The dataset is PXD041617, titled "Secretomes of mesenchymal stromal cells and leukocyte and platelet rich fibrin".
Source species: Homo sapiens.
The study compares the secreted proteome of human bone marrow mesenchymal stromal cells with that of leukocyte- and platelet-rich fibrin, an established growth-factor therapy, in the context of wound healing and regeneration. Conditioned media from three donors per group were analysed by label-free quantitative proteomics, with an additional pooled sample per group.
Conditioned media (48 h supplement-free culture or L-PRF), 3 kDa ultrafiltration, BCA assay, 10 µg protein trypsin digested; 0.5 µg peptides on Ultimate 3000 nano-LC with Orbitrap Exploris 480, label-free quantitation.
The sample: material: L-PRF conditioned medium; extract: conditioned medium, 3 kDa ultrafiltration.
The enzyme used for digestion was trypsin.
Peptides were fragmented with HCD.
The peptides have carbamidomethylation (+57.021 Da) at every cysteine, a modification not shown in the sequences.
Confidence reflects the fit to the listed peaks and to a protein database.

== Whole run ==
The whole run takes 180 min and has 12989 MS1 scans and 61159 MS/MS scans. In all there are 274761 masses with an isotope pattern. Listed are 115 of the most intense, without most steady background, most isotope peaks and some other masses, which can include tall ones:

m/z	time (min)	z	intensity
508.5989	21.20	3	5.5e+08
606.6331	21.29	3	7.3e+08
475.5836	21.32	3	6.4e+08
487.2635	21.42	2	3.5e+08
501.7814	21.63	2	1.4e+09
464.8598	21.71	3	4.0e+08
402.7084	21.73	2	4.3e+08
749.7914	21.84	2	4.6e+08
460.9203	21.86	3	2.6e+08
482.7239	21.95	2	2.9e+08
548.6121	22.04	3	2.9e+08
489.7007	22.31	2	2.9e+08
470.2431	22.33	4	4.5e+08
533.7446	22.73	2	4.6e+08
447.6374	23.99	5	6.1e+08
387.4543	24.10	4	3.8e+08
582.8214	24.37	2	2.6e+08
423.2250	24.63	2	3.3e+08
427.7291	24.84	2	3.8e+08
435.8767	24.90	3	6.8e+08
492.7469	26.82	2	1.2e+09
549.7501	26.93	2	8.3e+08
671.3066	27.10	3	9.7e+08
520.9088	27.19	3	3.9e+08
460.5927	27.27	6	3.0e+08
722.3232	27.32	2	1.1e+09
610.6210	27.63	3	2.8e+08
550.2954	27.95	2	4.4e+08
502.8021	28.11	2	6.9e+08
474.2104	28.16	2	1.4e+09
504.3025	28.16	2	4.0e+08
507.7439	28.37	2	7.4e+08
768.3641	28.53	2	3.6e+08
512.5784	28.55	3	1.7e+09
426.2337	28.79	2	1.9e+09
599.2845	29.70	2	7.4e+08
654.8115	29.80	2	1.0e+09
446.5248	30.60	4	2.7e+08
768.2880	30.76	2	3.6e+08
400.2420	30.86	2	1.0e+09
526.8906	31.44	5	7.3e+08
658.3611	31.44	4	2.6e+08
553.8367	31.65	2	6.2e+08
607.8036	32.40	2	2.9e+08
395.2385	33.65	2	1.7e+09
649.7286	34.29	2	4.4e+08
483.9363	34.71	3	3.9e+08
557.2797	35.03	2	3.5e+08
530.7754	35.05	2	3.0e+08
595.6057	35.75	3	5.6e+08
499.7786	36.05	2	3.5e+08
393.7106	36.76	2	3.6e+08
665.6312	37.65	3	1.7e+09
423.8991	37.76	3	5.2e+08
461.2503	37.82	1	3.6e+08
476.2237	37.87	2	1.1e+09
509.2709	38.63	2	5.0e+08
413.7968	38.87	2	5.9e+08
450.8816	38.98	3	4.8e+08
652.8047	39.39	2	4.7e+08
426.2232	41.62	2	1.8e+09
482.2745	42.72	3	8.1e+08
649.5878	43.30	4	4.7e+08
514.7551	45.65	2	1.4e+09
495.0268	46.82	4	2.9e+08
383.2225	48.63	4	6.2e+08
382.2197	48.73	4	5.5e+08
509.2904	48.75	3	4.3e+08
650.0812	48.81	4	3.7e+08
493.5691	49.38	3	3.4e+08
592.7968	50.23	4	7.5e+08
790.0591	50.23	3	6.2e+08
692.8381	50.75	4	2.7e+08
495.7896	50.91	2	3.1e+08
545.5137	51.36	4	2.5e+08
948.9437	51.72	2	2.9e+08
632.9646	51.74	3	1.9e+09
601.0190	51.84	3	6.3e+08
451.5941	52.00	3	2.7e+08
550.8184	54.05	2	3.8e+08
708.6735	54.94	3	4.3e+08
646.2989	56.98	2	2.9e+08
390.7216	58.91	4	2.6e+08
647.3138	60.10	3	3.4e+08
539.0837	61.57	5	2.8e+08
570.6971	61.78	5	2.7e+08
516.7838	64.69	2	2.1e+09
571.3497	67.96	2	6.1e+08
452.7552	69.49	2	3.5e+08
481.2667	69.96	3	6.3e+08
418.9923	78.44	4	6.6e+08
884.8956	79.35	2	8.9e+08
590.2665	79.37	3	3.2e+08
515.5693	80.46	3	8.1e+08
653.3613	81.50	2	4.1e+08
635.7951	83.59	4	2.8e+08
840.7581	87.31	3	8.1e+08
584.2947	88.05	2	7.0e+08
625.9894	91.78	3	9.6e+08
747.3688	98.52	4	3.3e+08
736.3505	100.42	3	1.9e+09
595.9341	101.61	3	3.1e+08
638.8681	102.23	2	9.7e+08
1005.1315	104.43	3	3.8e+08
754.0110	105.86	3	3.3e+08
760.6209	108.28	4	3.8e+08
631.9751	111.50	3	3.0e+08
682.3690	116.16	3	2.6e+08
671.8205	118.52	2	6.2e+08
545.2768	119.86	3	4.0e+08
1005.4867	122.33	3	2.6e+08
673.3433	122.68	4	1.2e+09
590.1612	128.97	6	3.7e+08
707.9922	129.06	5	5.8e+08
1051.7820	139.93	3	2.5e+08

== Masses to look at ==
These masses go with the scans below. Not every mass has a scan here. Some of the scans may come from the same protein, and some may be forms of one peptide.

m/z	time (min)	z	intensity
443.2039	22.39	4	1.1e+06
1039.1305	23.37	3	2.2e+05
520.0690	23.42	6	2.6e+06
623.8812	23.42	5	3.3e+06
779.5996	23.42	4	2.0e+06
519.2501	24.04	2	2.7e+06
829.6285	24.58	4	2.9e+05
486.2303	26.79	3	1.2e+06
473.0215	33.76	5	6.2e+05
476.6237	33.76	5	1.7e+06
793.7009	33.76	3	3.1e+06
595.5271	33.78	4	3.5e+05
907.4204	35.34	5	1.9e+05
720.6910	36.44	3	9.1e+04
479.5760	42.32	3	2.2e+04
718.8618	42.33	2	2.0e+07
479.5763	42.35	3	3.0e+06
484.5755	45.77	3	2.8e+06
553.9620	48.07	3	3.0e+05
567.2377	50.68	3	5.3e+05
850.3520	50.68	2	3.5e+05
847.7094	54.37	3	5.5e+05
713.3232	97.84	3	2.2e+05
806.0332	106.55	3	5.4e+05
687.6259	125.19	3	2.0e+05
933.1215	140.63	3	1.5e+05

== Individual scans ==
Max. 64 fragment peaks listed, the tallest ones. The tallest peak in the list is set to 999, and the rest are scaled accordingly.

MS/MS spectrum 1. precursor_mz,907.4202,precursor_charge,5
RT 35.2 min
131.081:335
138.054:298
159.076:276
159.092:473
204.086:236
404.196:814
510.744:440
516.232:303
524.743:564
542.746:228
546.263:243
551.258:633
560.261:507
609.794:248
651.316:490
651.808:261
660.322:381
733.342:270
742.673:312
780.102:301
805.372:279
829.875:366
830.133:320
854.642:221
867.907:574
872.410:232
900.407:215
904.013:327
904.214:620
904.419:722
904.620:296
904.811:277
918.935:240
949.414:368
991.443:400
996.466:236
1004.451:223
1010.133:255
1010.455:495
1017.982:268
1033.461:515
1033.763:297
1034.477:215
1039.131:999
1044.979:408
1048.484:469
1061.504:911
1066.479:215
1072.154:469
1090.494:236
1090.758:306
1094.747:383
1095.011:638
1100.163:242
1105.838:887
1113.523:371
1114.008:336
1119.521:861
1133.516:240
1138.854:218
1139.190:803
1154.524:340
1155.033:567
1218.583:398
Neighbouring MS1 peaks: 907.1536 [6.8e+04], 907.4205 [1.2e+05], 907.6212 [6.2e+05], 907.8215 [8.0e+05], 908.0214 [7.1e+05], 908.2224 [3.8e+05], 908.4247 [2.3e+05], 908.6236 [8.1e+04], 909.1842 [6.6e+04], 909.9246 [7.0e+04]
Peak annotations: 404.196 = y3; 551.258 = y4; 867.907 = y14^2+; 1017.982 = y17^2+; 1061.504 = y18^2+; 1154.524 = y19^2+; 1010.133 = y25^3+; 1039.131 = y26^3+; 1072.154 = y27^3+; 1105.838 = y28^3+; 1138.854 = y29^3+; 159.076 = b2; 949.414 = b9; 1048.484 = b10; 524.743 = b10^2+; 1119.521 = b11; 560.261 = b11^2+; 1218.583 = b12; 609.794 = b12^2+; 660.322 = b13^2+; 1044.979 = b20^2+; 1113.523 = b21^2+; 742.673 = b21^3+; 516.232 = b10-17^2+; 651.316 = b13-18^2+; 651.808 = b13-17^2+; 131.081 = a2; 904.013 = precursor-17^5+; 159.092 = W immonium; 904.214 = precursor-17^5+ isotope; 904.419 = precursor-17^5+ 2nd isotope; 904.620 = precursor-17^5+ 3rd isotope; 1139.190 = y29^3+ isotope; 1155.033 = y19^2+ isotope
Proposed peptide: GTGENYRGNVAVTVSGHTCQHWSAQTPHTHNRTPENFPCK
Posterior probability: 90%
Other contenders: none
Protein: Plasminogen (PLG, P00747)

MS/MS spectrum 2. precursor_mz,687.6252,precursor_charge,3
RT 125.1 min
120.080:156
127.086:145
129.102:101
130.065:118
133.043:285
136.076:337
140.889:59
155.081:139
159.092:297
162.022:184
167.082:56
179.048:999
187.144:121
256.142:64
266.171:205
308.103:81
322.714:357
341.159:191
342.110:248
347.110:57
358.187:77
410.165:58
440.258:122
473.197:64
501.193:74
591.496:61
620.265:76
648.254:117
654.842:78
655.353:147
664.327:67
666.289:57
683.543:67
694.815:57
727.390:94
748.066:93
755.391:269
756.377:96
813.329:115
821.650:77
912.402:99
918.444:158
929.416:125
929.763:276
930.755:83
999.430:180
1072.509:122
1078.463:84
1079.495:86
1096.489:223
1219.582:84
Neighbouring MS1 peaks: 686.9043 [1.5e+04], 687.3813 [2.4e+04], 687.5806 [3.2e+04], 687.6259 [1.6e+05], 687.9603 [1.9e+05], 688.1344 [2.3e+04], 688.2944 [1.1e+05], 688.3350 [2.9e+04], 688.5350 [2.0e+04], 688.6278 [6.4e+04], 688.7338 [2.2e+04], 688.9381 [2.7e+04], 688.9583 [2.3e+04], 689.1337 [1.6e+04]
Peak annotations: 179.048 = y1; 342.110 = y2; 813.329 = y5; 912.402 = y6; 999.430 = y7; 1096.489 = y8; 155.081 = b2; 341.159 = b3; 501.193 = b4; 648.254 = b5; 1078.463 = y8-18; 127.086 = a2; 473.197 = a4; 620.265 = a5; 308.103 = internal CF; 440.258 = internal PSVR; 120.080 = F immonium; 133.043 = C(cam) immonium; 136.076 = Y immonium; 159.092 = W immonium
Proposed peptide: GPWCFTTDPSVRWEYC
Posterior probability: 99%
Other contenders: none
Protein: Plasminogen (PLG, P00747)

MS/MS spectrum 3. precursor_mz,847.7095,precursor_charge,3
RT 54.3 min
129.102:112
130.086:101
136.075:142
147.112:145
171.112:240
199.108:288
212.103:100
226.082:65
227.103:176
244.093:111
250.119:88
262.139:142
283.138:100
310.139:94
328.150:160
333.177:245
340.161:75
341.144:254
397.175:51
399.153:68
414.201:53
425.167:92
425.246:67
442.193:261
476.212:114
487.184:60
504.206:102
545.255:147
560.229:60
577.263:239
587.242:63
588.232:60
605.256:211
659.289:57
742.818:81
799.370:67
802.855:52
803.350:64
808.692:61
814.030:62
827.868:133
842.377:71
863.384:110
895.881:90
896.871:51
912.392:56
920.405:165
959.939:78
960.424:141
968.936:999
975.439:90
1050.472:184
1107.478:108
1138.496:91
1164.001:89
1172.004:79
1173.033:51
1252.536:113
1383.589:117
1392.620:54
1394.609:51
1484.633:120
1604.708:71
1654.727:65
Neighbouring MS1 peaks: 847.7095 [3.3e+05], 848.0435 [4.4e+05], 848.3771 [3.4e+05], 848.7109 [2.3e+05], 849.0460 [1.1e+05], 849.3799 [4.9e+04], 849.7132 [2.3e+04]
Peak annotations: 147.112 = y1; 262.139 = y2; 333.177 = y3; 545.255 = y5; 659.289 = y6; 975.439 = y8; 1138.496 = y9; 1252.536 = y10; 1383.589 = y11; 1484.633 = y12; 742.818 = y12^2+; 799.370 = y13^2+; 1654.727 = y14; 827.868 = y14^2+; 863.384 = y15^2+; 920.405 = y16^2+; 968.936 = y17^2+; 1050.472 = y18^2+; 1107.478 = y19^2+; 1172.004 = y20^2+; 814.030 = y21^3+; 199.108 = b2; 328.150 = b3; 442.193 = b4; 605.256 = b5; 129.102 = y1-18; 130.086 = y1-17; 959.939 = y17-18^2+; 960.424 = y17-17^2+; 310.139 = b3-18; 425.167 = b4-17; 587.242 = b5-18; 588.232 = b5-17; 171.112 = a2; 414.201 = a4; 577.263 = a5; 212.103 = internal PN; 226.082 = internal EN-18; 227.103 = internal PE; 244.093 = internal EN; 283.138 = internal PNA; 340.161 = internal PNAG; 341.144 = internal PEN; 399.153 = internal PDAD; 504.206 = internal PENY; 136.075 = Y immonium
Proposed peptide: TPENYPNAGLTMNYCRNPDADK
Posterior probability: 99%
Other contenders: none
Protein: Plasminogen (PLG, P00747)

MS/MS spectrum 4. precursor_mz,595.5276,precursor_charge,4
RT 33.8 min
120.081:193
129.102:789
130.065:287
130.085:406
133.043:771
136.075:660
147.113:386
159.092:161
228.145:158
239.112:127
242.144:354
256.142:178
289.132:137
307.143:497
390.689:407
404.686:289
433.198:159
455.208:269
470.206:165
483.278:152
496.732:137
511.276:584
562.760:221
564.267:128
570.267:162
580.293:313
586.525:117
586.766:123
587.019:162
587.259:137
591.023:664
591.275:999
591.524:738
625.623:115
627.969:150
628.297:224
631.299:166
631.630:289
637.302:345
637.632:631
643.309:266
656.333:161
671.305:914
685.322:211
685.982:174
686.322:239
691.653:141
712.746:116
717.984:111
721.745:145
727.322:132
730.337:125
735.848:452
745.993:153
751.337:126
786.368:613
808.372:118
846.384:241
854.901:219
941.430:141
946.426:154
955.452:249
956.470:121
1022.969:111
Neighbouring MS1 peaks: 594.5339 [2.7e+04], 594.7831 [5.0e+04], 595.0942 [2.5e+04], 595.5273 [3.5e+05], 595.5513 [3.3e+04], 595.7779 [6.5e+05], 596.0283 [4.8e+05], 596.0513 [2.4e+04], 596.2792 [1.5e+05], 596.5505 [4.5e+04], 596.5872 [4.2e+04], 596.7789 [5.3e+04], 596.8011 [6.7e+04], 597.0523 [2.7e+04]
Peak annotations: 147.113 = y1; 307.143 = y2; 470.206 = y3; 941.430 = y6; 628.297 = y9^2+; 685.322 = y10^2+; 735.848 = y11^2+; 786.368 = y12^2+; 854.901 = y13^2+; 570.267 = y13^3+; 717.984 = y16^3+; 228.145 = b2; 511.276 = b4; 256.142 = b4^2+; 671.305 = b5; 808.372 = b6; 404.686 = b6^2+; 455.208 = b7^2+; 562.760 = b9^2+; 955.452 = b15^2+; 637.302 = b15^3+; 691.653 = b16^3+; 129.102 = y1-18; 130.085 = y1-17; 289.132 = y2-18; 727.322 = y11-17^2+; 846.384 = y13-17^2+; 496.732 = b8-18^2+; 946.426 = b15-18^2+; 643.309 = a5; 591.023 = precursor-18^4+; 591.275 = precursor-17^4+; 239.112 = internal HT; 133.043 = C(cam) immonium; 136.075 = Y immonium; 159.092 = W immonium; 591.524 = precursor-17^4+ isotope; 637.632 = b15^3+ isotope
Proposed peptide: RAPWCHTTNSQVRWEYCK
Posterior probability: 99%
Other contenders: none
Protein: Plasminogen (PLG, P00747)

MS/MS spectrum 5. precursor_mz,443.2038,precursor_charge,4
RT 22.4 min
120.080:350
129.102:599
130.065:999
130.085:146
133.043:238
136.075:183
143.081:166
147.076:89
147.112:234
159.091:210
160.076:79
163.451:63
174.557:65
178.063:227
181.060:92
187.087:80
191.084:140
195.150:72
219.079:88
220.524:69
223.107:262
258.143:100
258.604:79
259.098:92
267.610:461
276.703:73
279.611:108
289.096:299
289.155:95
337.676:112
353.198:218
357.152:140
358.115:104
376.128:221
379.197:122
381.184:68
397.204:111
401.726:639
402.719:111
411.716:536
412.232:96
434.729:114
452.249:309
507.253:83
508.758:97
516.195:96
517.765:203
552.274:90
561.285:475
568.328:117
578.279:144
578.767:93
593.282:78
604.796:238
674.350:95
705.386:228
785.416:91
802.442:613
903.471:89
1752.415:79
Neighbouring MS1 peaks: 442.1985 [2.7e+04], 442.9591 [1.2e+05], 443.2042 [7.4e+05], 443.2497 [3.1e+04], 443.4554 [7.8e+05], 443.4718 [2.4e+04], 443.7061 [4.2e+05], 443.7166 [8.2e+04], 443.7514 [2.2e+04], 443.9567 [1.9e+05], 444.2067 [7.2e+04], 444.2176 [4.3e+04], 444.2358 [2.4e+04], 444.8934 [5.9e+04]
Peak annotations: 147.112 = y1; 412.232 = y3; 568.328 = y4; 705.386 = y5; 353.198 = y5^2+; 802.442 = y6; 401.726 = y6^2+; 452.249 = y7^2+; 517.765 = y8^2+; 561.285 = y9^2+; 604.796 = y10^2+; 289.096 = b2; 376.128 = b3; 129.102 = y1-18; 130.085 = y1-17; 258.143 = y2-17; 785.416 = y6-17; 508.758 = y8-18^2+; 552.274 = y9-18^2+; 358.115 = b3-18; 133.043 = a1; 191.084 = internal SM-28; 219.079 = internal SM; 159.091 = W immonium
Proposed peptide: CQSWSSMTPHRHQK
Posterior probability: 99%
Other contenders: none
Protein: Plasminogen (PLG, P00747)

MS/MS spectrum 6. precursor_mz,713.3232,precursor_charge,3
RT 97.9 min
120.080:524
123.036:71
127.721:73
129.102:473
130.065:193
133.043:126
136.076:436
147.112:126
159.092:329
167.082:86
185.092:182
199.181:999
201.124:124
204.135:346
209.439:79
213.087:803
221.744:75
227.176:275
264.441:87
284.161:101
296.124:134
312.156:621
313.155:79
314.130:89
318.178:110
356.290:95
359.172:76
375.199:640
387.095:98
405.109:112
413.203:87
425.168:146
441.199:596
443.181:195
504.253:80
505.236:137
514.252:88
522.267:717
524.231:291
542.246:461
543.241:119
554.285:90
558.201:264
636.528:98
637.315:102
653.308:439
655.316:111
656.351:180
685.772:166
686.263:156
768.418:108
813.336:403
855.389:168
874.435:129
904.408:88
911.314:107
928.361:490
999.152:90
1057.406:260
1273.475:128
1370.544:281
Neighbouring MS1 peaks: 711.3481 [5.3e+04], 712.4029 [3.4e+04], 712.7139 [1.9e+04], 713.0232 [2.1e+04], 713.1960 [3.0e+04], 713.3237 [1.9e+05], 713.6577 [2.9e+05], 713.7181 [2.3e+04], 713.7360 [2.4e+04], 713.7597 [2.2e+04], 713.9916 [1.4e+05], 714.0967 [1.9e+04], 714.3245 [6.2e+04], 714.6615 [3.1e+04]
Peak annotations: 147.112 = y1; 204.135 = y2; 318.178 = y3; 375.199 = y4; 522.267 = y5; 653.308 = y6; 813.336 = y7; 928.361 = y8; 1057.406 = y9; 1273.475 = y11; 1370.544 = y12; 685.772 = y12^2+; 227.176 = b2; 768.418 = b7; 129.102 = y1-18; 505.236 = y5-17; 199.181 = a2; 167.082 = internal PS-18; 185.092 = internal PS; 213.087 = internal PD; 312.156 = internal PDV; 387.095 = internal EDC-18; 405.109 = internal EDC; 441.199 = internal PDVE; 443.181 = internal PSEE; 542.246 = internal PDVET; 558.201 = internal PSEED; 120.080 = F immonium; 133.043 = C(cam) immonium
Proposed peptide: LLPDVETPSEEDCMFGNGK
Posterior probability: 90%
Other contenders: none
Protein: Plasminogen (PLG, P00747)

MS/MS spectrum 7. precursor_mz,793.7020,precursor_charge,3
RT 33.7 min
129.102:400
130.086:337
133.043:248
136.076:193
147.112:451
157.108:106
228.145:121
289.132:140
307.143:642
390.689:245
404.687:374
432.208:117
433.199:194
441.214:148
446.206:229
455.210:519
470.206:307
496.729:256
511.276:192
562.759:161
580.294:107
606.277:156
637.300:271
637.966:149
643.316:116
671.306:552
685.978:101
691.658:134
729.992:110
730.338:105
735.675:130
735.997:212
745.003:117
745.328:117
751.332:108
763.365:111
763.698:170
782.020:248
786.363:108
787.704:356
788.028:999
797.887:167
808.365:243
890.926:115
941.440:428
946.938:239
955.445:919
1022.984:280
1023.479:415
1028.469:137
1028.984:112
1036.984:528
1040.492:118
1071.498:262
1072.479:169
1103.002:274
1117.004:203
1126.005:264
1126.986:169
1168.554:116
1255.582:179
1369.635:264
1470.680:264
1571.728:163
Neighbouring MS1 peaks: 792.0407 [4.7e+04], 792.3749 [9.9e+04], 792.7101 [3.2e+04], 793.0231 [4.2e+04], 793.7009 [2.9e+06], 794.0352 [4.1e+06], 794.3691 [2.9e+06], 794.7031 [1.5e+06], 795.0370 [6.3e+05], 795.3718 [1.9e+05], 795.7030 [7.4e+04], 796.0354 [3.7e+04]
The same neutral mass as scan 4, at another charge and at about the same time. Shared peaks include that scan's b7^2+, b9^2+, b15^2+, y1, y2, y3, y6 and y12^2+.
Peak annotations: 147.112 = y1; 307.143 = y2; 470.206 = y3; 941.440 = y6; 1040.492 = y7; 1168.554 = y8; 1255.582 = y9; 1369.635 = y10; 1470.680 = y11; 1571.728 = y12; 786.363 = y12^2+; 228.145 = b2; 511.276 = b4; 671.306 = b5; 808.365 = b6; 404.687 = b6^2+; 455.210 = b7^2+; 562.759 = b9^2+; 606.277 = b10^2+; 797.887 = b13^2+; 890.926 = b14^2+; 955.445 = b15^2+; 1036.984 = b16^2+; 1117.004 = b17^2+; 129.102 = y1-18; 130.086 = y1-17; 289.132 = y2-18; 1023.479 = y7-17; 1103.002 = y17-18^2+; 446.206 = b7-18^2+; 496.729 = b8-18^2+; 946.938 = b15-17^2+; 1028.469 = b16-17^2+; 643.316 = a5; 787.704 = precursor-18^3+; 788.028 = precursor-17^3+; 133.043 = C(cam) immonium; 136.076 = Y immonium
Proposed peptide: RAPWCHTTNSQVRWEYCK
Posterior probability: 99%
Other contenders: none
Protein: Plasminogen (PLG, P00747)

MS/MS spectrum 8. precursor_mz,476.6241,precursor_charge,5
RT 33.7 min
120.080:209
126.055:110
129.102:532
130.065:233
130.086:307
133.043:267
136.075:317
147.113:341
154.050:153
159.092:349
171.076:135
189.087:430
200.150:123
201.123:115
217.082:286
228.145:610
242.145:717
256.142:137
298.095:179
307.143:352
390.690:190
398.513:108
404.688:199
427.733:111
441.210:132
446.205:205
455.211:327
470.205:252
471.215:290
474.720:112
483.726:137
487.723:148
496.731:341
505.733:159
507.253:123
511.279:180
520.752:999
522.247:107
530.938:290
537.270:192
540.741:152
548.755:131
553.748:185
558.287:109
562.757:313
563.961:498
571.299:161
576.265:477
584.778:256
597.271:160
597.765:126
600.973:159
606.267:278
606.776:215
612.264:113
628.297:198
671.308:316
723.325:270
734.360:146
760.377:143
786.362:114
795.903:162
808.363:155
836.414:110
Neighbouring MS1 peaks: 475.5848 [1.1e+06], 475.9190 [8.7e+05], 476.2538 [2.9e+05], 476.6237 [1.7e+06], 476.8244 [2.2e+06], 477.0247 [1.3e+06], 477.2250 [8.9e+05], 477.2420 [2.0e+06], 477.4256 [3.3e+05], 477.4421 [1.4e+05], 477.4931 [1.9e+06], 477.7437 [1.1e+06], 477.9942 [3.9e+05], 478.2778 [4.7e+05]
Same neutral mass as scan 7, at another charge and at about the same time. The peaks in common include that scan's b6^2+, b7^2+, b9^2+, b10^2+, y1, y2, y3 and y12^2+.
Peak annotations: 147.113 = y1; 307.143 = y2; 470.205 = y3; 471.215 = y6^2+; 520.752 = y7^2+; 584.778 = y8^2+; 628.297 = y9^2+; 786.362 = y12^2+; 228.145 = b2; 511.279 = b4; 256.142 = b4^2+; 671.308 = b5; 808.363 = b6; 404.688 = b6^2+; 455.211 = b7^2+; 505.733 = b8^2+; 562.757 = b9^2+; 606.267 = b10^2+; 129.102 = y1-18; 130.086 = y1-17; 576.265 = y8-17^2+; 446.205 = b7-18^2+; 496.731 = b8-18^2+; 553.748 = b9-18^2+; 597.271 = b10-18^2+; 597.765 = b10-17^2+; 200.150 = a2; 298.095 = internal CH; 571.299 = internal VRWE; 133.043 = C(cam) immonium; 136.075 = Y immonium; 159.092 = W immonium
Proposed peptide: RAPWCHTTNSQVRWEYCK
Posterior probability: 99%
Other contenders: none
Protein: Plasminogen (PLG, P00747)

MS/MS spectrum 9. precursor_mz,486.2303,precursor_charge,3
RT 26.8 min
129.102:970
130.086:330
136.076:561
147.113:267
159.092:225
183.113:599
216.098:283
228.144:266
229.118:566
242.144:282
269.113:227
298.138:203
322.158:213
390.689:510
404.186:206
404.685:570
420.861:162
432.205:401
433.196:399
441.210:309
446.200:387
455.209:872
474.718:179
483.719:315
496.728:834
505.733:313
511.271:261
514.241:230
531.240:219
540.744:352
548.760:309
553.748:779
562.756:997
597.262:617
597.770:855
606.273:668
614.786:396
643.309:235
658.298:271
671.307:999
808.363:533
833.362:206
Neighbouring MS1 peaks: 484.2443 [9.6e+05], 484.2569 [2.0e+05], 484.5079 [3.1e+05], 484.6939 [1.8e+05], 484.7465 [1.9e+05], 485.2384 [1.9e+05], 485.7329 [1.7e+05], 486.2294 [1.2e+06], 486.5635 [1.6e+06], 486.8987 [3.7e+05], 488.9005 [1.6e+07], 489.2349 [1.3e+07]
Against scan 4, the neutral mass is about 922.41 Da lighter. Recurring here: scan 4's b2, b4, b5, b6, b6^2+, b7^2+ and b9^2+.
Peak annotations: 228.144 = b2; 511.271 = b4; 671.307 = b5; 808.363 = b6; 404.685 = b6^2+; 455.209 = b7^2+; 505.733 = b8^2+; 562.756 = b9^2+; 606.273 = b10^2+; 229.118 = y2-17; 531.240 = y5-17; 446.200 = b7-18^2+; 496.728 = b8-18^2+; 553.748 = b9-18^2+; 597.262 = b10-18^2+; 643.309 = a5; 216.098 = internal TN; 159.092 = W immonium
Proposed peptide: RAPWCHTTNSQV
Posterior probability: 99%
Other contenders: none
Protein: Plasminogen (PLG, P00747)

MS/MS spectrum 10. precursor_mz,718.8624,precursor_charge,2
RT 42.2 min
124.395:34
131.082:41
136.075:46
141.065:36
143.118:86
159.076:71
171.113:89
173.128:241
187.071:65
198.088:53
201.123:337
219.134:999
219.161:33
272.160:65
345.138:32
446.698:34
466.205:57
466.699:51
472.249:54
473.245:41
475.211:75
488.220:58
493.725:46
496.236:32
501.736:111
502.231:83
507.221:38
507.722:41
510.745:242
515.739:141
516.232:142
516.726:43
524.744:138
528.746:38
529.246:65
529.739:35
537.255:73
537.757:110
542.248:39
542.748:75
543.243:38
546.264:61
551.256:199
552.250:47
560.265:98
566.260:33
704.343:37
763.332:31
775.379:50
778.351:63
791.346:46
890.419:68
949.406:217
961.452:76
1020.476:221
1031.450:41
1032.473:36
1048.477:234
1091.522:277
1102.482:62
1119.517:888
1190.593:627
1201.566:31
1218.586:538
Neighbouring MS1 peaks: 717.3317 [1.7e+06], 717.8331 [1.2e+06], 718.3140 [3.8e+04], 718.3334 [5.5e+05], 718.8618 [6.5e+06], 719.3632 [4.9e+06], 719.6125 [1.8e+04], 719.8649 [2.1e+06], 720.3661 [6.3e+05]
Relative to scan 1, this peptide measures about 3096.35 Da lighter. Shared peaks include that scan's b2, b9, b10, b10^2+, b11, b11^2+ and b12.
Peak annotations: 219.134 = y2; 159.076 = b2; 345.138 = b4; 778.351 = b7; 949.406 = b9; 475.211 = b9^2+; 1048.477 = b10; 524.744 = b10^2+; 1119.517 = b11; 560.265 = b11^2+; 1218.586 = b12; 201.123 = y2-18; 141.065 = b2-18; 198.088 = b3-18; 466.205 = b9-18^2+; 466.699 = b9-17^2+; 1031.450 = b10-17; 515.739 = b10-18^2+; 516.232 = b10-17^2+; 1102.482 = b11-17; 551.256 = b11-18^2+; 1201.566 = b12-17; 131.082 = a2; 1091.522 = a11; 1190.593 = a12; 143.118 = internal VA-28; 171.113 = internal VA; 187.071 = internal GE; 272.160 = internal AVT; 136.075 = Y immonium
Proposed peptide: GTGENYRGNVAVTV
Posterior probability: 99%
Other contenders: none
Protein: Plasminogen (PLG, P00747)

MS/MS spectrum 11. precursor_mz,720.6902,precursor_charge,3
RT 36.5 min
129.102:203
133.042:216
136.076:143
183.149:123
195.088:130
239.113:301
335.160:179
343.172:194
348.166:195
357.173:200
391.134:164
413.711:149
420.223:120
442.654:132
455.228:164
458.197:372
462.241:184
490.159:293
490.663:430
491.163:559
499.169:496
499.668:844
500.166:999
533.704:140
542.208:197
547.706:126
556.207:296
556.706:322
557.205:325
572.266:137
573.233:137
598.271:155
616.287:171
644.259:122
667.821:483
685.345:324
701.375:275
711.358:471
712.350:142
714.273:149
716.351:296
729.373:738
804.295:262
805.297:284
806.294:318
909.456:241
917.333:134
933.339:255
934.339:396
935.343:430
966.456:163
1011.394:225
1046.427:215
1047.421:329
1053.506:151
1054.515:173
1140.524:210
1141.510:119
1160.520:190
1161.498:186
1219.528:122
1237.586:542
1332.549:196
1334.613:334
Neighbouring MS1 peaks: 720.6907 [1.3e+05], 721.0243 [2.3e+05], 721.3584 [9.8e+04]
Peak annotations: 420.223 = y3; 711.358 = y5; 909.456 = y7; 455.228 = y7^2+; 966.456 = y8; 1053.506 = y9; 1140.524 = y10; 1237.586 = y11; 667.821 = y12^2+; 716.351 = y13^2+; 729.373 = b6; 413.711 = b7^2+; 462.241 = b8^2+; 129.102 = y1-18; 712.350 = b6-17; 183.149 = a2; 701.375 = a6; 616.287 = internal PRCTT; 133.042 = C(cam) immonium; 136.076 = Y immonium; 1054.515 = y9 isotope
Proposed peptide: IPRCTTPPPSSGPTYQCLK
Posterior probability: 99%
Other contenders: none
Protein: Plasminogen (PLG, P00747)

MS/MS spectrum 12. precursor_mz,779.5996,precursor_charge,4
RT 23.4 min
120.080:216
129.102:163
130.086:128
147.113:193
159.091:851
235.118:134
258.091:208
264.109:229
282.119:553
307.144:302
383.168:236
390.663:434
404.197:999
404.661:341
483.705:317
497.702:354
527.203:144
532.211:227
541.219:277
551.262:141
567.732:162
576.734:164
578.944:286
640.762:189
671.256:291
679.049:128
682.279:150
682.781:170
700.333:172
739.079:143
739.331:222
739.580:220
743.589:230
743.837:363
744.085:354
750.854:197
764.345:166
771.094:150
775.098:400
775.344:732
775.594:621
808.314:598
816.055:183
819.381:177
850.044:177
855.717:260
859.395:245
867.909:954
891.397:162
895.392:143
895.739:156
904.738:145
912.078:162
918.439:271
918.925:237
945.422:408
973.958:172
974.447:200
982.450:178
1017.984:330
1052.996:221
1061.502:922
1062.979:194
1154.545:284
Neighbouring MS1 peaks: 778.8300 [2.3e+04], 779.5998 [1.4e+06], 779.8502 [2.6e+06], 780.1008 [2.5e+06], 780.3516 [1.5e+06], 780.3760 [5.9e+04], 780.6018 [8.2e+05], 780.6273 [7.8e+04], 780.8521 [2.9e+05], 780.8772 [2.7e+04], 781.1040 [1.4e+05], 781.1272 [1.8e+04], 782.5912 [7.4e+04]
Against scan 1, this peptide measures about 1417.70 Da lighter. Recurring here: scan 1's y3, y4, y14^2+, y17^2+, y18^2+ and y19^2+.
Peak annotations: 147.113 = y1; 307.144 = y2; 404.197 = y3; 551.262 = y4; 891.397 = y7; 700.333 = y11^2+; 750.854 = y12^2+; 819.381 = y13^2+; 867.909 = y14^2+; 578.944 = y14^3+; 918.439 = y15^2+; 982.450 = y16^2+; 1017.984 = y17^2+; 1061.502 = y18^2+; 1154.545 = y19^2+; 945.422 = y23^3+; 743.589 = y24^4+; 282.119 = b3; 383.168 = b4; 671.256 = b6; 808.314 = b7; 404.661 = b7^2+; 497.702 = b8^2+; 541.219 = b9^2+; 576.734 = b10^2+; 640.762 = b11^2+; 855.717 = b22^3+; 904.738 = b23^3+; 129.102 = y1-18; 130.086 = y1-17; 974.447 = y8-18; 859.395 = y14-17^2+; 973.958 = y16-17^2+; 1052.996 = y18-17^2+; 264.109 = b3-18; 532.211 = b9-18^2+; 567.732 = b10-18^2+; 682.279 = b12-18^2+; 682.781 = b12-17^2+; 775.098 = precursor-18^4+; 775.344 = precursor-17^4+; 235.118 = internal PH; 258.091 = internal PC; 527.203 = internal HTCQ; 120.080 = F immonium; 159.091 = W immonium; 743.837 = y24^4+ isotope; 744.085 = y24^4+ 2nd isotope; 775.594 = precursor-17^4+ isotope
Proposed peptide: SGHTCQHWSAQTPHTHNRTPENFPCK
Posterior probability: 99%
Other contenders: none
Protein: Plasminogen (PLG, P00747)

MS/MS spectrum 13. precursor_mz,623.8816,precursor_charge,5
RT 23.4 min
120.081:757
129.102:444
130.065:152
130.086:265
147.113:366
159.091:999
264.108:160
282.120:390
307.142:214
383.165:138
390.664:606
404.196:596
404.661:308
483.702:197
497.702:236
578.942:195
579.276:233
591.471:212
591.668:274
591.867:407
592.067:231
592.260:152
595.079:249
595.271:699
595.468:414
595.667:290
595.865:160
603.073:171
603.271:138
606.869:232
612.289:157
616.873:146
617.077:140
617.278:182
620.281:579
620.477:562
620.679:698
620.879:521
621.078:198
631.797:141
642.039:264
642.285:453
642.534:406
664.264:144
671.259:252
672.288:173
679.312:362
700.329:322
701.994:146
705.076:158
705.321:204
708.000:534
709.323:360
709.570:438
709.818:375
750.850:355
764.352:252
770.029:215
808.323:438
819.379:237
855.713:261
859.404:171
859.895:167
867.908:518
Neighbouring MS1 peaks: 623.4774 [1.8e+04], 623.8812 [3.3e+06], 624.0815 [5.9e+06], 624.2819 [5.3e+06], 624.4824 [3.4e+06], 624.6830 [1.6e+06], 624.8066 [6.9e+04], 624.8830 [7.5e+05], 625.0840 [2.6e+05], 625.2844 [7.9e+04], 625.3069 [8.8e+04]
The same neutral mass as scan 12, at another charge and at about the same time. The peaks in common include scan 12's y1, y2, y3, y11^2+, y12^2+, y13^2+, y14^2+ and y14^3+.
Peak annotations: 147.113 = y1; 307.142 = y2; 404.196 = y3; 631.797 = y10^2+; 700.329 = y11^2+; 750.850 = y12^2+; 819.379 = y13^2+; 867.908 = y14^2+; 578.942 = y14^3+; 708.000 = y18^3+; 770.029 = y19^3+; 282.120 = b3; 383.165 = b4; 671.259 = b6; 808.323 = b7; 404.661 = b7^2+; 497.702 = b8^2+; 855.713 = b22^3+; 129.102 = y1-18; 130.086 = y1-17; 859.404 = y14-17^2+; 264.108 = b3-18; 620.281 = precursor-18^5+; 620.477 = precursor-17^5+; 120.081 = F immonium; 159.091 = W immonium; 579.276 = y14^3+ isotope; 620.679 = precursor-17^5+ isotope; 620.879 = precursor-17^5+ 2nd isotope; 621.078 = precursor-17^5+ 3rd isotope
Proposed peptide: SGHTCQHWSAQTPHTHNRTPENFPCK
Posterior probability: 99%
Other contenders: none
Protein: Plasminogen (PLG, P00747)

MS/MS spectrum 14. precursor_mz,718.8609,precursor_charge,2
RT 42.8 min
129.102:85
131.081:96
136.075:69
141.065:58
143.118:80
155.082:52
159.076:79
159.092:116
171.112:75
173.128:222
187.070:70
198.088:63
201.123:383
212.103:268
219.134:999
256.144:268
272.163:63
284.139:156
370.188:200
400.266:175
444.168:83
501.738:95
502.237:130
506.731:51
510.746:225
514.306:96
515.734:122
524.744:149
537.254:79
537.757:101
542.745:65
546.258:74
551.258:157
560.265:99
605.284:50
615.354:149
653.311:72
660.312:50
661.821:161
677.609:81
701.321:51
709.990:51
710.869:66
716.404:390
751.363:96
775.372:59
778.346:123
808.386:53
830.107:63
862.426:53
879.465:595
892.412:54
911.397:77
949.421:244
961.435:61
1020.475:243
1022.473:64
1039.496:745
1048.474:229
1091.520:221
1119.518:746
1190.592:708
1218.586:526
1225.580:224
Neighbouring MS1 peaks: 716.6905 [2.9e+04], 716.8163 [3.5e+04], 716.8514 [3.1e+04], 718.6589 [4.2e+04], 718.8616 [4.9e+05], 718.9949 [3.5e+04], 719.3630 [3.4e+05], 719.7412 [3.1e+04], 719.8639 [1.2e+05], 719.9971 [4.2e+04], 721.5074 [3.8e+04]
The same precursor as scan 10. Recurring here: scan 10's b7, b9, b10, b10^2+, b11, b11^2+, b12 and y2.
Peak annotations: 219.134 = y2; 159.076 = b2; 778.346 = b7; 949.421 = b9; 1048.474 = b10; 524.744 = b10^2+; 1119.518 = b11; 560.265 = b11^2+; 1218.586 = b12; 660.312 = b13^2+; 201.123 = y2-18; 141.065 = b2-18; 198.088 = b3-18; 515.734 = b10-18^2+; 551.258 = b11-18^2+; 131.081 = a2; 1091.520 = a11; 1190.592 = a12; 272.163 = internal AVT; 136.075 = Y immonium
Proposed peptide: GTGENYRGNVAVTV
Posterior probability: 99%
Other contenders: none
Protein: Plasminogen (PLG, P00747)

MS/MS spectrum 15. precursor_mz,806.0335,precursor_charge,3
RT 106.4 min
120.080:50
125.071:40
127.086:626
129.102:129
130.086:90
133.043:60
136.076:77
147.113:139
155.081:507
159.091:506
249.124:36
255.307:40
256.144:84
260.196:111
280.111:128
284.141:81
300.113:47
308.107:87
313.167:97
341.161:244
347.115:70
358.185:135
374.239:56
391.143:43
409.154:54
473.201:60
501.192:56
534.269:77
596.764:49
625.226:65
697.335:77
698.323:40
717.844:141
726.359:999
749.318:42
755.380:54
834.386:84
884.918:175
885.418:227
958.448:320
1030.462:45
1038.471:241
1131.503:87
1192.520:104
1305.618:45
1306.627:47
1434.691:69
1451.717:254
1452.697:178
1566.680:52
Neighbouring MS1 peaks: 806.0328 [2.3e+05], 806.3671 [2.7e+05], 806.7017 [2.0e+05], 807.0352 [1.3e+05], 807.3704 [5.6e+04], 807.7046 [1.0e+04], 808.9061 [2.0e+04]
Against scan 2, the neutral mass is about 355.22 Da heavier. Shared peaks include that scan's b2, b3 and b4. Shifted by that mass: scan 2's y1 to 534.269 (y4 here), y2 to 697.335 (y5 here), y8 to 1451.717 (y11 here).
Peak annotations: 147.113 = y1; 260.196 = y2; 374.239 = y3; 534.269 = y4; 697.335 = y5; 1451.717 = y11; 726.359 = y11^2+; 834.386 = y13^2+; 884.918 = y14^2+; 958.448 = y15^2+; 1038.471 = y16^2+; 1131.503 = y17^2+; 155.081 = b2; 341.161 = b3; 501.192 = b4; 129.102 = y1-18; 130.086 = y1-17; 1434.691 = y11-17; 717.844 = y11-17^2+; 127.086 = a2; 313.167 = a3; 249.124 = internal FT; 256.144 = internal PW-28; 280.111 = internal CF-28; 284.141 = internal PW; 308.107 = internal CF; 347.115 = internal WC; 391.143 = internal CFT-18; 409.154 = internal CFT; 755.380 = internal PSVRWE; 120.080 = F immonium; 133.043 = C(cam) immonium; 136.076 = Y immonium; 159.091 = W immonium; 885.418 = y14^2+ isotope
Proposed peptide: GPWCFTTDPSVRWEYCNLK
Posterior probability: 99%
Other contenders: none
Protein: Plasminogen (PLG, P00747)

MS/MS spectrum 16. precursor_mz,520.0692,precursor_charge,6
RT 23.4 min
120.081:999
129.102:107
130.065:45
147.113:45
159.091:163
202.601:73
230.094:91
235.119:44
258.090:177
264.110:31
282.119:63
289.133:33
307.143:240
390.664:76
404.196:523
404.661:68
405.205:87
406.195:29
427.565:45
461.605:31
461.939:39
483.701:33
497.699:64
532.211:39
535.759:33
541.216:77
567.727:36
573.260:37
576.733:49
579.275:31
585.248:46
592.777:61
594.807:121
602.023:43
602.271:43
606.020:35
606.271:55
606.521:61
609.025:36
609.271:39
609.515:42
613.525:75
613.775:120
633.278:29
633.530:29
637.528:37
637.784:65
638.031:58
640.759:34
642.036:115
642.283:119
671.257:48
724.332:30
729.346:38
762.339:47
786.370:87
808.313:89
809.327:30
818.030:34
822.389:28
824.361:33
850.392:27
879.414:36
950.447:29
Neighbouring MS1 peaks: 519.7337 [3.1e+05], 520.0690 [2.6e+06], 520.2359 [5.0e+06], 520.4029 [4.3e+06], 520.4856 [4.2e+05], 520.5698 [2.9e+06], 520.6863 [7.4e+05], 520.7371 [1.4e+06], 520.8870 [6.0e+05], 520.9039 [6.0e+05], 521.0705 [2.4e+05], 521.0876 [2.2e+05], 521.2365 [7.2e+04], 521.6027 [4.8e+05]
Same neutral mass as scan 13, at another charge and at about the same time. The peaks in common include scan 13's b3, b6, b7, b7^2+, b8^2+, y1, y2 and y3.
Peak annotations: 147.113 = y1; 307.143 = y2; 404.196 = y3; 202.601 = y3^2+; 282.119 = b3; 671.257 = b6; 808.313 = b7; 404.661 = b7^2+; 497.699 = b8^2+; 541.216 = b9^2+; 576.733 = b10^2+; 640.759 = b11^2+; 129.102 = y1-18; 289.133 = y2-18; 264.110 = b3-18; 532.211 = b9-18^2+; 567.727 = b10-18^2+; 230.094 = internal PC-28; 235.119 = internal PH; 258.090 = internal PC; 120.081 = F immonium; 159.091 = W immonium
Proposed peptide: SGHTCQHWSAQTPHTHNRTPENFPCK
Posterior probability: 90%
Other contenders: none
Protein: Plasminogen (PLG, P00747)

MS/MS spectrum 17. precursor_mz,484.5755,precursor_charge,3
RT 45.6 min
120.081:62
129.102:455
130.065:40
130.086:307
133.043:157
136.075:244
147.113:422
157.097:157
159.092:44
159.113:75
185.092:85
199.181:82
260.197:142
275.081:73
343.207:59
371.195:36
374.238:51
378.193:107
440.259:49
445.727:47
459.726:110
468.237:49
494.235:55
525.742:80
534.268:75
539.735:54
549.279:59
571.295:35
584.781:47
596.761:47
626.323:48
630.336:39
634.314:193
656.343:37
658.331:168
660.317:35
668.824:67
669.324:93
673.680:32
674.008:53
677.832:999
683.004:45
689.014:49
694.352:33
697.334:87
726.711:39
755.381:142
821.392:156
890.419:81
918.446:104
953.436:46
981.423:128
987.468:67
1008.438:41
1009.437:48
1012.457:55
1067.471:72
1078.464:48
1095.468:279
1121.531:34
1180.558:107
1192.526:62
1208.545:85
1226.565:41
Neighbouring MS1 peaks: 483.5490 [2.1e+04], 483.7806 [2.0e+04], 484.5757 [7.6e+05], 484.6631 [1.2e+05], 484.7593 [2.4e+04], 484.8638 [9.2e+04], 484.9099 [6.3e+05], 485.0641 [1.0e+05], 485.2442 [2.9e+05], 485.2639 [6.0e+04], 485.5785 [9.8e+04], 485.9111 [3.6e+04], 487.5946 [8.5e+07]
Against scan 15, the neutral mass is about 964.37 Da lighter. The peaks in common include that scan's y1, y2, y3, y4 and y5.
Peak annotations: 147.113 = y1; 260.197 = y2; 374.238 = y3; 534.268 = y4; 697.334 = y5; 1012.457 = y7; 584.781 = y8^2+; 634.314 = y9^2+; 677.832 = y10^2+; 185.092 = b2; 440.259 = b4; 755.381 = b6; 378.193 = b6^2+; 918.446 = b7; 459.726 = b7^2+; 1078.464 = b8; 539.735 = b8^2+; 1192.526 = b9; 596.761 = b9^2+; 129.102 = y1-18; 130.086 = y1-17; 668.824 = y10-18^2+; 669.324 = y10-17^2+; 157.097 = a2; 275.081 = internal CN; 343.207 = internal SVR; 571.295 = internal VRWE; 133.043 = C(cam) immonium; 136.075 = Y immonium; 159.092 = W immonium
Proposed peptide: PSVRWEYCNLK
Posterior probability: 99%
Other contenders: none
Protein: Plasminogen (PLG, P00747)

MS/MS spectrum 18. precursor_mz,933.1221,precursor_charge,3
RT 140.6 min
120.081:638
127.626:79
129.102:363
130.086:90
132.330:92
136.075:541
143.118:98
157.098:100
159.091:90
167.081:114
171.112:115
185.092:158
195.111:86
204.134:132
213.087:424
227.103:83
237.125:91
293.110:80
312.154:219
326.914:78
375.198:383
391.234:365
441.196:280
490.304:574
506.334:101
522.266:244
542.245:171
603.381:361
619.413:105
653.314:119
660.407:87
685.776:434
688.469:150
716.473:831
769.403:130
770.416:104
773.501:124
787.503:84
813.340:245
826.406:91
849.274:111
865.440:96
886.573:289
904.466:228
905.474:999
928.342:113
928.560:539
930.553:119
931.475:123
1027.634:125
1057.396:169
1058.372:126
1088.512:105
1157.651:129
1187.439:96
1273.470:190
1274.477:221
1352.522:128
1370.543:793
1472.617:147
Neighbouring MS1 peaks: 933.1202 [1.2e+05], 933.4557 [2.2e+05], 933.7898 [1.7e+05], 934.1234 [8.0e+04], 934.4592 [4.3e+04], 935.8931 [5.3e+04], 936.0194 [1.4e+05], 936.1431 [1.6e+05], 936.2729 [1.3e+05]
Against scan 6, this peptide measures about 659.40 Da heavier. Recurring here: scan 6's y4, y5, y6, y7, y9, y11, y12 and y12^2+. Shifted by that mass: scan 6's b2 to 886.573 (b9 here).
Peak annotations: 204.134 = y2; 375.198 = y4; 522.266 = y5; 653.314 = y6; 813.340 = y7; 1057.396 = y9; 1273.470 = y11; 1370.543 = y12; 685.776 = y12^2+; 171.112 = b2; 660.407 = b7; 773.501 = b8; 886.573 = b9; 129.102 = y1-18; 130.086 = y1-17; 1352.522 = y12-18; 143.118 = a2; 312.154 = internal PDV; 391.234 = internal PPPV; 441.196 = internal PDVE; 490.304 = internal PPPVV; 506.334 = internal PPVVL; 542.245 = internal PDVET; 603.381 = internal PPPVVL; 619.413 = internal PPVVLL; 120.081 = F immonium; 1274.477 = y11 isotope
Proposed peptide: VAPPPVVLLPDVETPSEEDCMFGNGK
Posterior probability: 90%
Other contenders: none
Protein: Plasminogen (PLG, P00747)

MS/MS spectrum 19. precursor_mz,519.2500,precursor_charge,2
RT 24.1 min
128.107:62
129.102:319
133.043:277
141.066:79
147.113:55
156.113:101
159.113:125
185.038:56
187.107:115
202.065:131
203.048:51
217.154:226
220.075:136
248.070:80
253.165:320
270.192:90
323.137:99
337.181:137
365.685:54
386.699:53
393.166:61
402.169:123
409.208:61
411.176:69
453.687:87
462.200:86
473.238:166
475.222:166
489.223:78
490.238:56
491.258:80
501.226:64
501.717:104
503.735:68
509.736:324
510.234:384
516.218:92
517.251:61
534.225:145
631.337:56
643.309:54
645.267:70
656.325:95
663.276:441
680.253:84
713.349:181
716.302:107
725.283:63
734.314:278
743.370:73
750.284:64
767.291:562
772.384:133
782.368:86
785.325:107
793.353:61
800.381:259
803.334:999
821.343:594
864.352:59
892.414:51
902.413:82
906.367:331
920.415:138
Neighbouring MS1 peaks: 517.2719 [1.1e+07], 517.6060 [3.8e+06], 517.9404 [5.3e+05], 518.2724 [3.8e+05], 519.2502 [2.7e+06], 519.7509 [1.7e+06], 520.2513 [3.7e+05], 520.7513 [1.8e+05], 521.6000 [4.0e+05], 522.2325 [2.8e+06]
Peak annotations: 217.154 = y2; 663.276 = b6; 734.314 = b7; 821.343 = b8; 411.176 = b8^2+; 920.415 = b9; 516.218 = b5-18; 645.267 = b6-18; 323.137 = b6-18^2+; 716.302 = b7-18; 803.334 = b8-18; 402.169 = b8-18^2+; 793.353 = a8; 892.414 = a9; 133.043 = C(cam) immonium
Proposed peptide: KCSGTEASVV
Posterior probability: 99%
Other contenders: none
Protein: Plasminogen (PLG, P00747)

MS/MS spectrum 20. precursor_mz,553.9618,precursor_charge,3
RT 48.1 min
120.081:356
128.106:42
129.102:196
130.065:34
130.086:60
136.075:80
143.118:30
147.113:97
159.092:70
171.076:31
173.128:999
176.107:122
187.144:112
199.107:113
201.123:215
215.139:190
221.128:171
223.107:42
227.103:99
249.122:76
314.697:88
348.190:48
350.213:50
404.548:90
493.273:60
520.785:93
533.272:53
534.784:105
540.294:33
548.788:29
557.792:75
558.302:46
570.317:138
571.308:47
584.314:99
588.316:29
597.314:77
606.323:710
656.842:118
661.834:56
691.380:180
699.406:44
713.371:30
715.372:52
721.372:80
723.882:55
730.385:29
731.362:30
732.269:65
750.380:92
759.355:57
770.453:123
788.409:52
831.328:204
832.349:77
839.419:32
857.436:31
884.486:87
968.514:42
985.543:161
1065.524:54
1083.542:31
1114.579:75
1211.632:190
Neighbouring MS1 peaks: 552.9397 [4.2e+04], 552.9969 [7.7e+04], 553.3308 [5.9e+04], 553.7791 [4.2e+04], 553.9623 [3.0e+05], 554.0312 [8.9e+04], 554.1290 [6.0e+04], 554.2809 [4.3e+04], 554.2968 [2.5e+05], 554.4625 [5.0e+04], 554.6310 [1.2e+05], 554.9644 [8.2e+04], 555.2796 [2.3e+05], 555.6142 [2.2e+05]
Peak annotations: 147.113 = y1; 770.453 = y7; 884.486 = y8; 985.543 = y9; 493.273 = y9^2+; 1114.579 = y10; 557.792 = y10^2+; 1211.632 = y11; 606.323 = y11^2+; 656.842 = y12^2+; 730.385 = y13^2+; 201.123 = b2; 348.190 = b3; 129.102 = y1-18; 130.086 = y1-17; 968.514 = y9-17; 548.788 = y10-18^2+; 597.314 = y11-18^2+; 721.372 = y13-18^2+; 173.128 = a2; 199.107 = internal TP; 221.128 = internal FT-28; 227.103 = internal PE; 249.122 = internal FT; 120.081 = F immonium
Proposed peptide: SIFTPETNPRAGLEK
Posterior probability: 99%
Other contenders: none
Protein: Plasminogen (PLG, P00747)

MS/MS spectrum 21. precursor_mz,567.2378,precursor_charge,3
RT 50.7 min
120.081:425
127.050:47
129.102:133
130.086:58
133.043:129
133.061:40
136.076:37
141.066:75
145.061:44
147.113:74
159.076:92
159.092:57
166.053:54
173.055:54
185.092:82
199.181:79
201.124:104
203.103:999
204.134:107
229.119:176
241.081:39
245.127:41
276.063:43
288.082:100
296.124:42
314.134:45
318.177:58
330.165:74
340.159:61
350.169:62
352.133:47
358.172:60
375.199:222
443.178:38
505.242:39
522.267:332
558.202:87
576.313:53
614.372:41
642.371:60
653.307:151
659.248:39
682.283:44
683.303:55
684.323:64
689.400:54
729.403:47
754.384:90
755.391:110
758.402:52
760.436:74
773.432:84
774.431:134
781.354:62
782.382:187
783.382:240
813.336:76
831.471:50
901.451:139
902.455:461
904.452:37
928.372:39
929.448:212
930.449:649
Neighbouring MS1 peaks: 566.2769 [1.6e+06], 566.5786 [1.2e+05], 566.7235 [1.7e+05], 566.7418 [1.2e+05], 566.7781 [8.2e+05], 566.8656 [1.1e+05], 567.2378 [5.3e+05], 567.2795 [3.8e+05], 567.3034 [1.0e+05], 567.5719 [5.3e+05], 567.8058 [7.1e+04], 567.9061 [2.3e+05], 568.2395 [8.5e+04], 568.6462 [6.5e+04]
Relative to scan 6, the neutral mass is about 438.26 Da lighter. The peaks in common include scan 6's y1, y2, y3, y4, y5, y6, y7 and y8. Shifted by that mass: scan 6's b7 to 330.165 (b3 here).
Peak annotations: 147.113 = y1; 204.134 = y2; 318.177 = y3; 375.199 = y4; 522.267 = y5; 653.307 = y6; 813.336 = y7; 928.372 = y8; 229.119 = b2; 330.165 = b3; 129.102 = y1-18; 130.086 = y1-17; 358.172 = y4-17; 505.242 = y5-17; 201.124 = a2; 296.124 = internal PSE-18; 314.134 = internal PSE; 443.178 = internal PSEE; 558.202 = internal PSEED; 120.081 = F immonium; 133.043 = C(cam) immonium
Proposed peptide: VETPSEEDCMFGNGK
Posterior probability: 99%
Other contenders: none
Protein: Plasminogen (PLG, P00747)

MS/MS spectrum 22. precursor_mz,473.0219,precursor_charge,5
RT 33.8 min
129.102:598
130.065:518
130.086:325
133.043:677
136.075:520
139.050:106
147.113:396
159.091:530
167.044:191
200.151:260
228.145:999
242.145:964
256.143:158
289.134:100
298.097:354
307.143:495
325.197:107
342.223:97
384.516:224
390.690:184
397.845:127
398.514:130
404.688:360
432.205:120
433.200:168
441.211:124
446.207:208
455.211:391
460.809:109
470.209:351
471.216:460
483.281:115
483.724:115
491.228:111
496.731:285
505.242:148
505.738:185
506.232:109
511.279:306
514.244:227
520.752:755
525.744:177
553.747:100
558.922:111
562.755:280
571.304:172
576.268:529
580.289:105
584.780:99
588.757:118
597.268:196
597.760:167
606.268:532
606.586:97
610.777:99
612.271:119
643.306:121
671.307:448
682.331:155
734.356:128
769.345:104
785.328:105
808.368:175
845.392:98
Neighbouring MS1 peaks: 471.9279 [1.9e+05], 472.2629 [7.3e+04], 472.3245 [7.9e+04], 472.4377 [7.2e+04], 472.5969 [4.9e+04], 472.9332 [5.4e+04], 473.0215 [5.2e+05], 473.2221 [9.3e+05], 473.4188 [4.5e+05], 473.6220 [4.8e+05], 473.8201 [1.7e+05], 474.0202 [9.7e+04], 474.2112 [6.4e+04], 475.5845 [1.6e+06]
Peak annotations: 147.113 = y1; 307.143 = y2; 470.209 = y3; 785.328 = y5; 471.216 = y6^2+; 520.752 = y7^2+; 584.780 = y8^2+; 228.145 = b2; 325.197 = b3; 511.279 = b4; 256.143 = b4^2+; 671.307 = b5; 808.368 = b6; 404.688 = b6^2+; 455.211 = b7^2+; 505.738 = b8^2+; 562.755 = b9^2+; 597.268 = b10^2+; 398.514 = b10^3+; 129.102 = y1-18; 130.086 = y1-17; 289.134 = y2-18; 576.268 = y8-17^2+; 610.777 = y9-17^2+; 446.207 = b7-18^2+; 496.731 = b8-18^2+; 553.747 = b9-18^2+; 588.757 = b10-17^2+; 200.151 = a2; 483.281 = a4; 298.097 = internal CH; 133.043 = C(cam) immonium; 136.075 = Y immonium; 159.091 = W immonium
Proposed peptide: RAPWCHTTNS(-18.01)QVRWEYCK
Posterior probability: 50%
Other contenders: RAPWCHTT(-18.01)NSQVRWEYCK (confidence 20%); RAPWCHT(-18.01)TNSQVRWEYCK (confidence 15%)
The site of the modification is ambiguous.
Protein: Plasminogen (PLG, P00747)

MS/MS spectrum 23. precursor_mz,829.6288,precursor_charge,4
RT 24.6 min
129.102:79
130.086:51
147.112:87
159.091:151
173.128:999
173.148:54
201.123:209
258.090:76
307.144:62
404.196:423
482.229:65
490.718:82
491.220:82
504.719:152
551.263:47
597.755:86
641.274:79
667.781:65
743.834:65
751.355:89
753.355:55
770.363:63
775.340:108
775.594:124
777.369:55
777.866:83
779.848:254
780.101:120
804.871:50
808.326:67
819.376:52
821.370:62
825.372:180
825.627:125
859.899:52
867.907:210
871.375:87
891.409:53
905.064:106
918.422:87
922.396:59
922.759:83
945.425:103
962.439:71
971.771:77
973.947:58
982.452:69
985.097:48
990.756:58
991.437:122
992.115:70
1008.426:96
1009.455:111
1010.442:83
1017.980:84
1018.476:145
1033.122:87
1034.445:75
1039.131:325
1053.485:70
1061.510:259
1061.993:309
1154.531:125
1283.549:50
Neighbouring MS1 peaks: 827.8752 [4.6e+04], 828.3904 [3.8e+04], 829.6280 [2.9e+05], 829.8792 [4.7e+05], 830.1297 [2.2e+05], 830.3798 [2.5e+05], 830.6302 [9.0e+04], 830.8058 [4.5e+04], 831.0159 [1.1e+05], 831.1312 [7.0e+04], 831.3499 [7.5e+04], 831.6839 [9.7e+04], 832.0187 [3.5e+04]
Relative to scan 13, the neutral mass is about 200.11 Da heavier. The peaks in common include that scan's y1, y2, y3, y13^2+ and y14^2+. Moved by the same mass, divided by the ion's charge: scan 13's b3 to 482.229 (b5 here), b6 to 871.375 (b8 here), b7 to 1008.426 (b9 here), b7^2+ to 504.719 (b9^2+ here), b8^2+ to 597.755 (b10^2+ here).
Peak annotations: 147.112 = y1; 307.144 = y2; 404.196 = y3; 551.263 = y4; 891.409 = y7; 819.376 = y13^2+; 867.907 = y14^2+; 918.422 = y15^2+; 982.452 = y16^2+; 1017.980 = y17^2+; 1061.510 = y18^2+; 1154.531 = y19^2+; 945.425 = y23^3+; 1039.131 = y26^3+; 201.123 = b2; 482.229 = b5; 871.375 = b8; 1008.426 = b9; 504.719 = b9^2+; 597.755 = b10^2+; 641.274 = b11^2+; 775.340 = b20^3+; 129.102 = y1-18; 130.086 = y1-17; 973.947 = y16-17^2+; 1009.455 = y17-17^2+; 667.781 = b12-18^2+; 173.128 = a2; 825.372 = precursor-17^4+; 258.090 = internal PC; 159.091 = W immonium; 825.627 = precursor-17^4+ isotope; 1018.476 = y17^2+ isotope
Proposed peptide: TVSGHTCQHWSAQTPHTHNRTPENFPCK
Posterior probability: 99%
Other contenders: none
Protein: Plasminogen (PLG, P00747)

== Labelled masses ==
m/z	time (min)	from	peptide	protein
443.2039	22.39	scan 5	CQSWSSMTPHRHQK	PLG
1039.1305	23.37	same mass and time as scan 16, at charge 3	SGHTCQHWSAQTPHTHNRTPENFPCK	PLG
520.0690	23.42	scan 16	SGHTCQHWSAQTPHTHNRTPENFPCK	PLG
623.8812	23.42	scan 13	SGHTCQHWSAQTPHTHNRTPENFPCK	PLG
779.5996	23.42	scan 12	SGHTCQHWSAQTPHTHNRTPENFPCK	PLG
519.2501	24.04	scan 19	KCSGTEASVV	PLG
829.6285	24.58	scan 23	TVSGHTCQHWSAQTPHTHNRTPENFPCK	PLG
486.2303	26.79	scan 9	RAPWCHTTNSQV	PLG
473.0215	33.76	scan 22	RAPWCHTTNS(-18.01)QVRWEYCK (site uncertain)	PLG
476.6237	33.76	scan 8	RAPWCHTTNSQVRWEYCK	PLG
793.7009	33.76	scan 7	RAPWCHTTNSQVRWEYCK	PLG
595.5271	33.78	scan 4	RAPWCHTTNSQVRWEYCK	PLG
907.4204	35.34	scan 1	GTGENYRGNVAVTVSGHTCQHWSAQTPHTHNRTPENFPCK	PLG
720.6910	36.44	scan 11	IPRCTTPPPSSGPTYQCLK	PLG
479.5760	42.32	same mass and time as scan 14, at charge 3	GTGENYRGNVAVTV	PLG
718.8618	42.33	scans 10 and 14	GTGENYRGNVAVTV	PLG
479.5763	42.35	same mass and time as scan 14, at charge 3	GTGENYRGNVAVTV	PLG
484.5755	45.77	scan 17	PSVRWEYCNLK	PLG
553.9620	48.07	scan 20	SIFTPETNPRAGLEK	PLG
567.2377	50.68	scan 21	VETPSEEDCMFGNGK	PLG
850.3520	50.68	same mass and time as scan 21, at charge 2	VETPSEEDCMFGNGK	PLG
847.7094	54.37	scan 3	TPENYPNAGLTMNYCRNPDADK	PLG
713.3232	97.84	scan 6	LLPDVETPSEEDCMFGNGK	PLG
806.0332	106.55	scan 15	GPWCFTTDPSVRWEYCNLK	PLG
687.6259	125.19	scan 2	GPWCFTTDPSVRWEYC	PLG
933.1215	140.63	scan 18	VAPPPVVLLPDVETPSEEDCMFGNGK	PLG

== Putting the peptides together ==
- Scans 1, 2, 3, 4, 5, 6, 7, 8, 9, 10, 11, 12, 13, 14, 15, 16, 17, 18, 19, 20, 21, 22 and 23: 17 peptides of Plasminogen (PLG, P00747). These scans cover residues 259-317, 331-348, 398-487 and 514-528 of its 810 residues.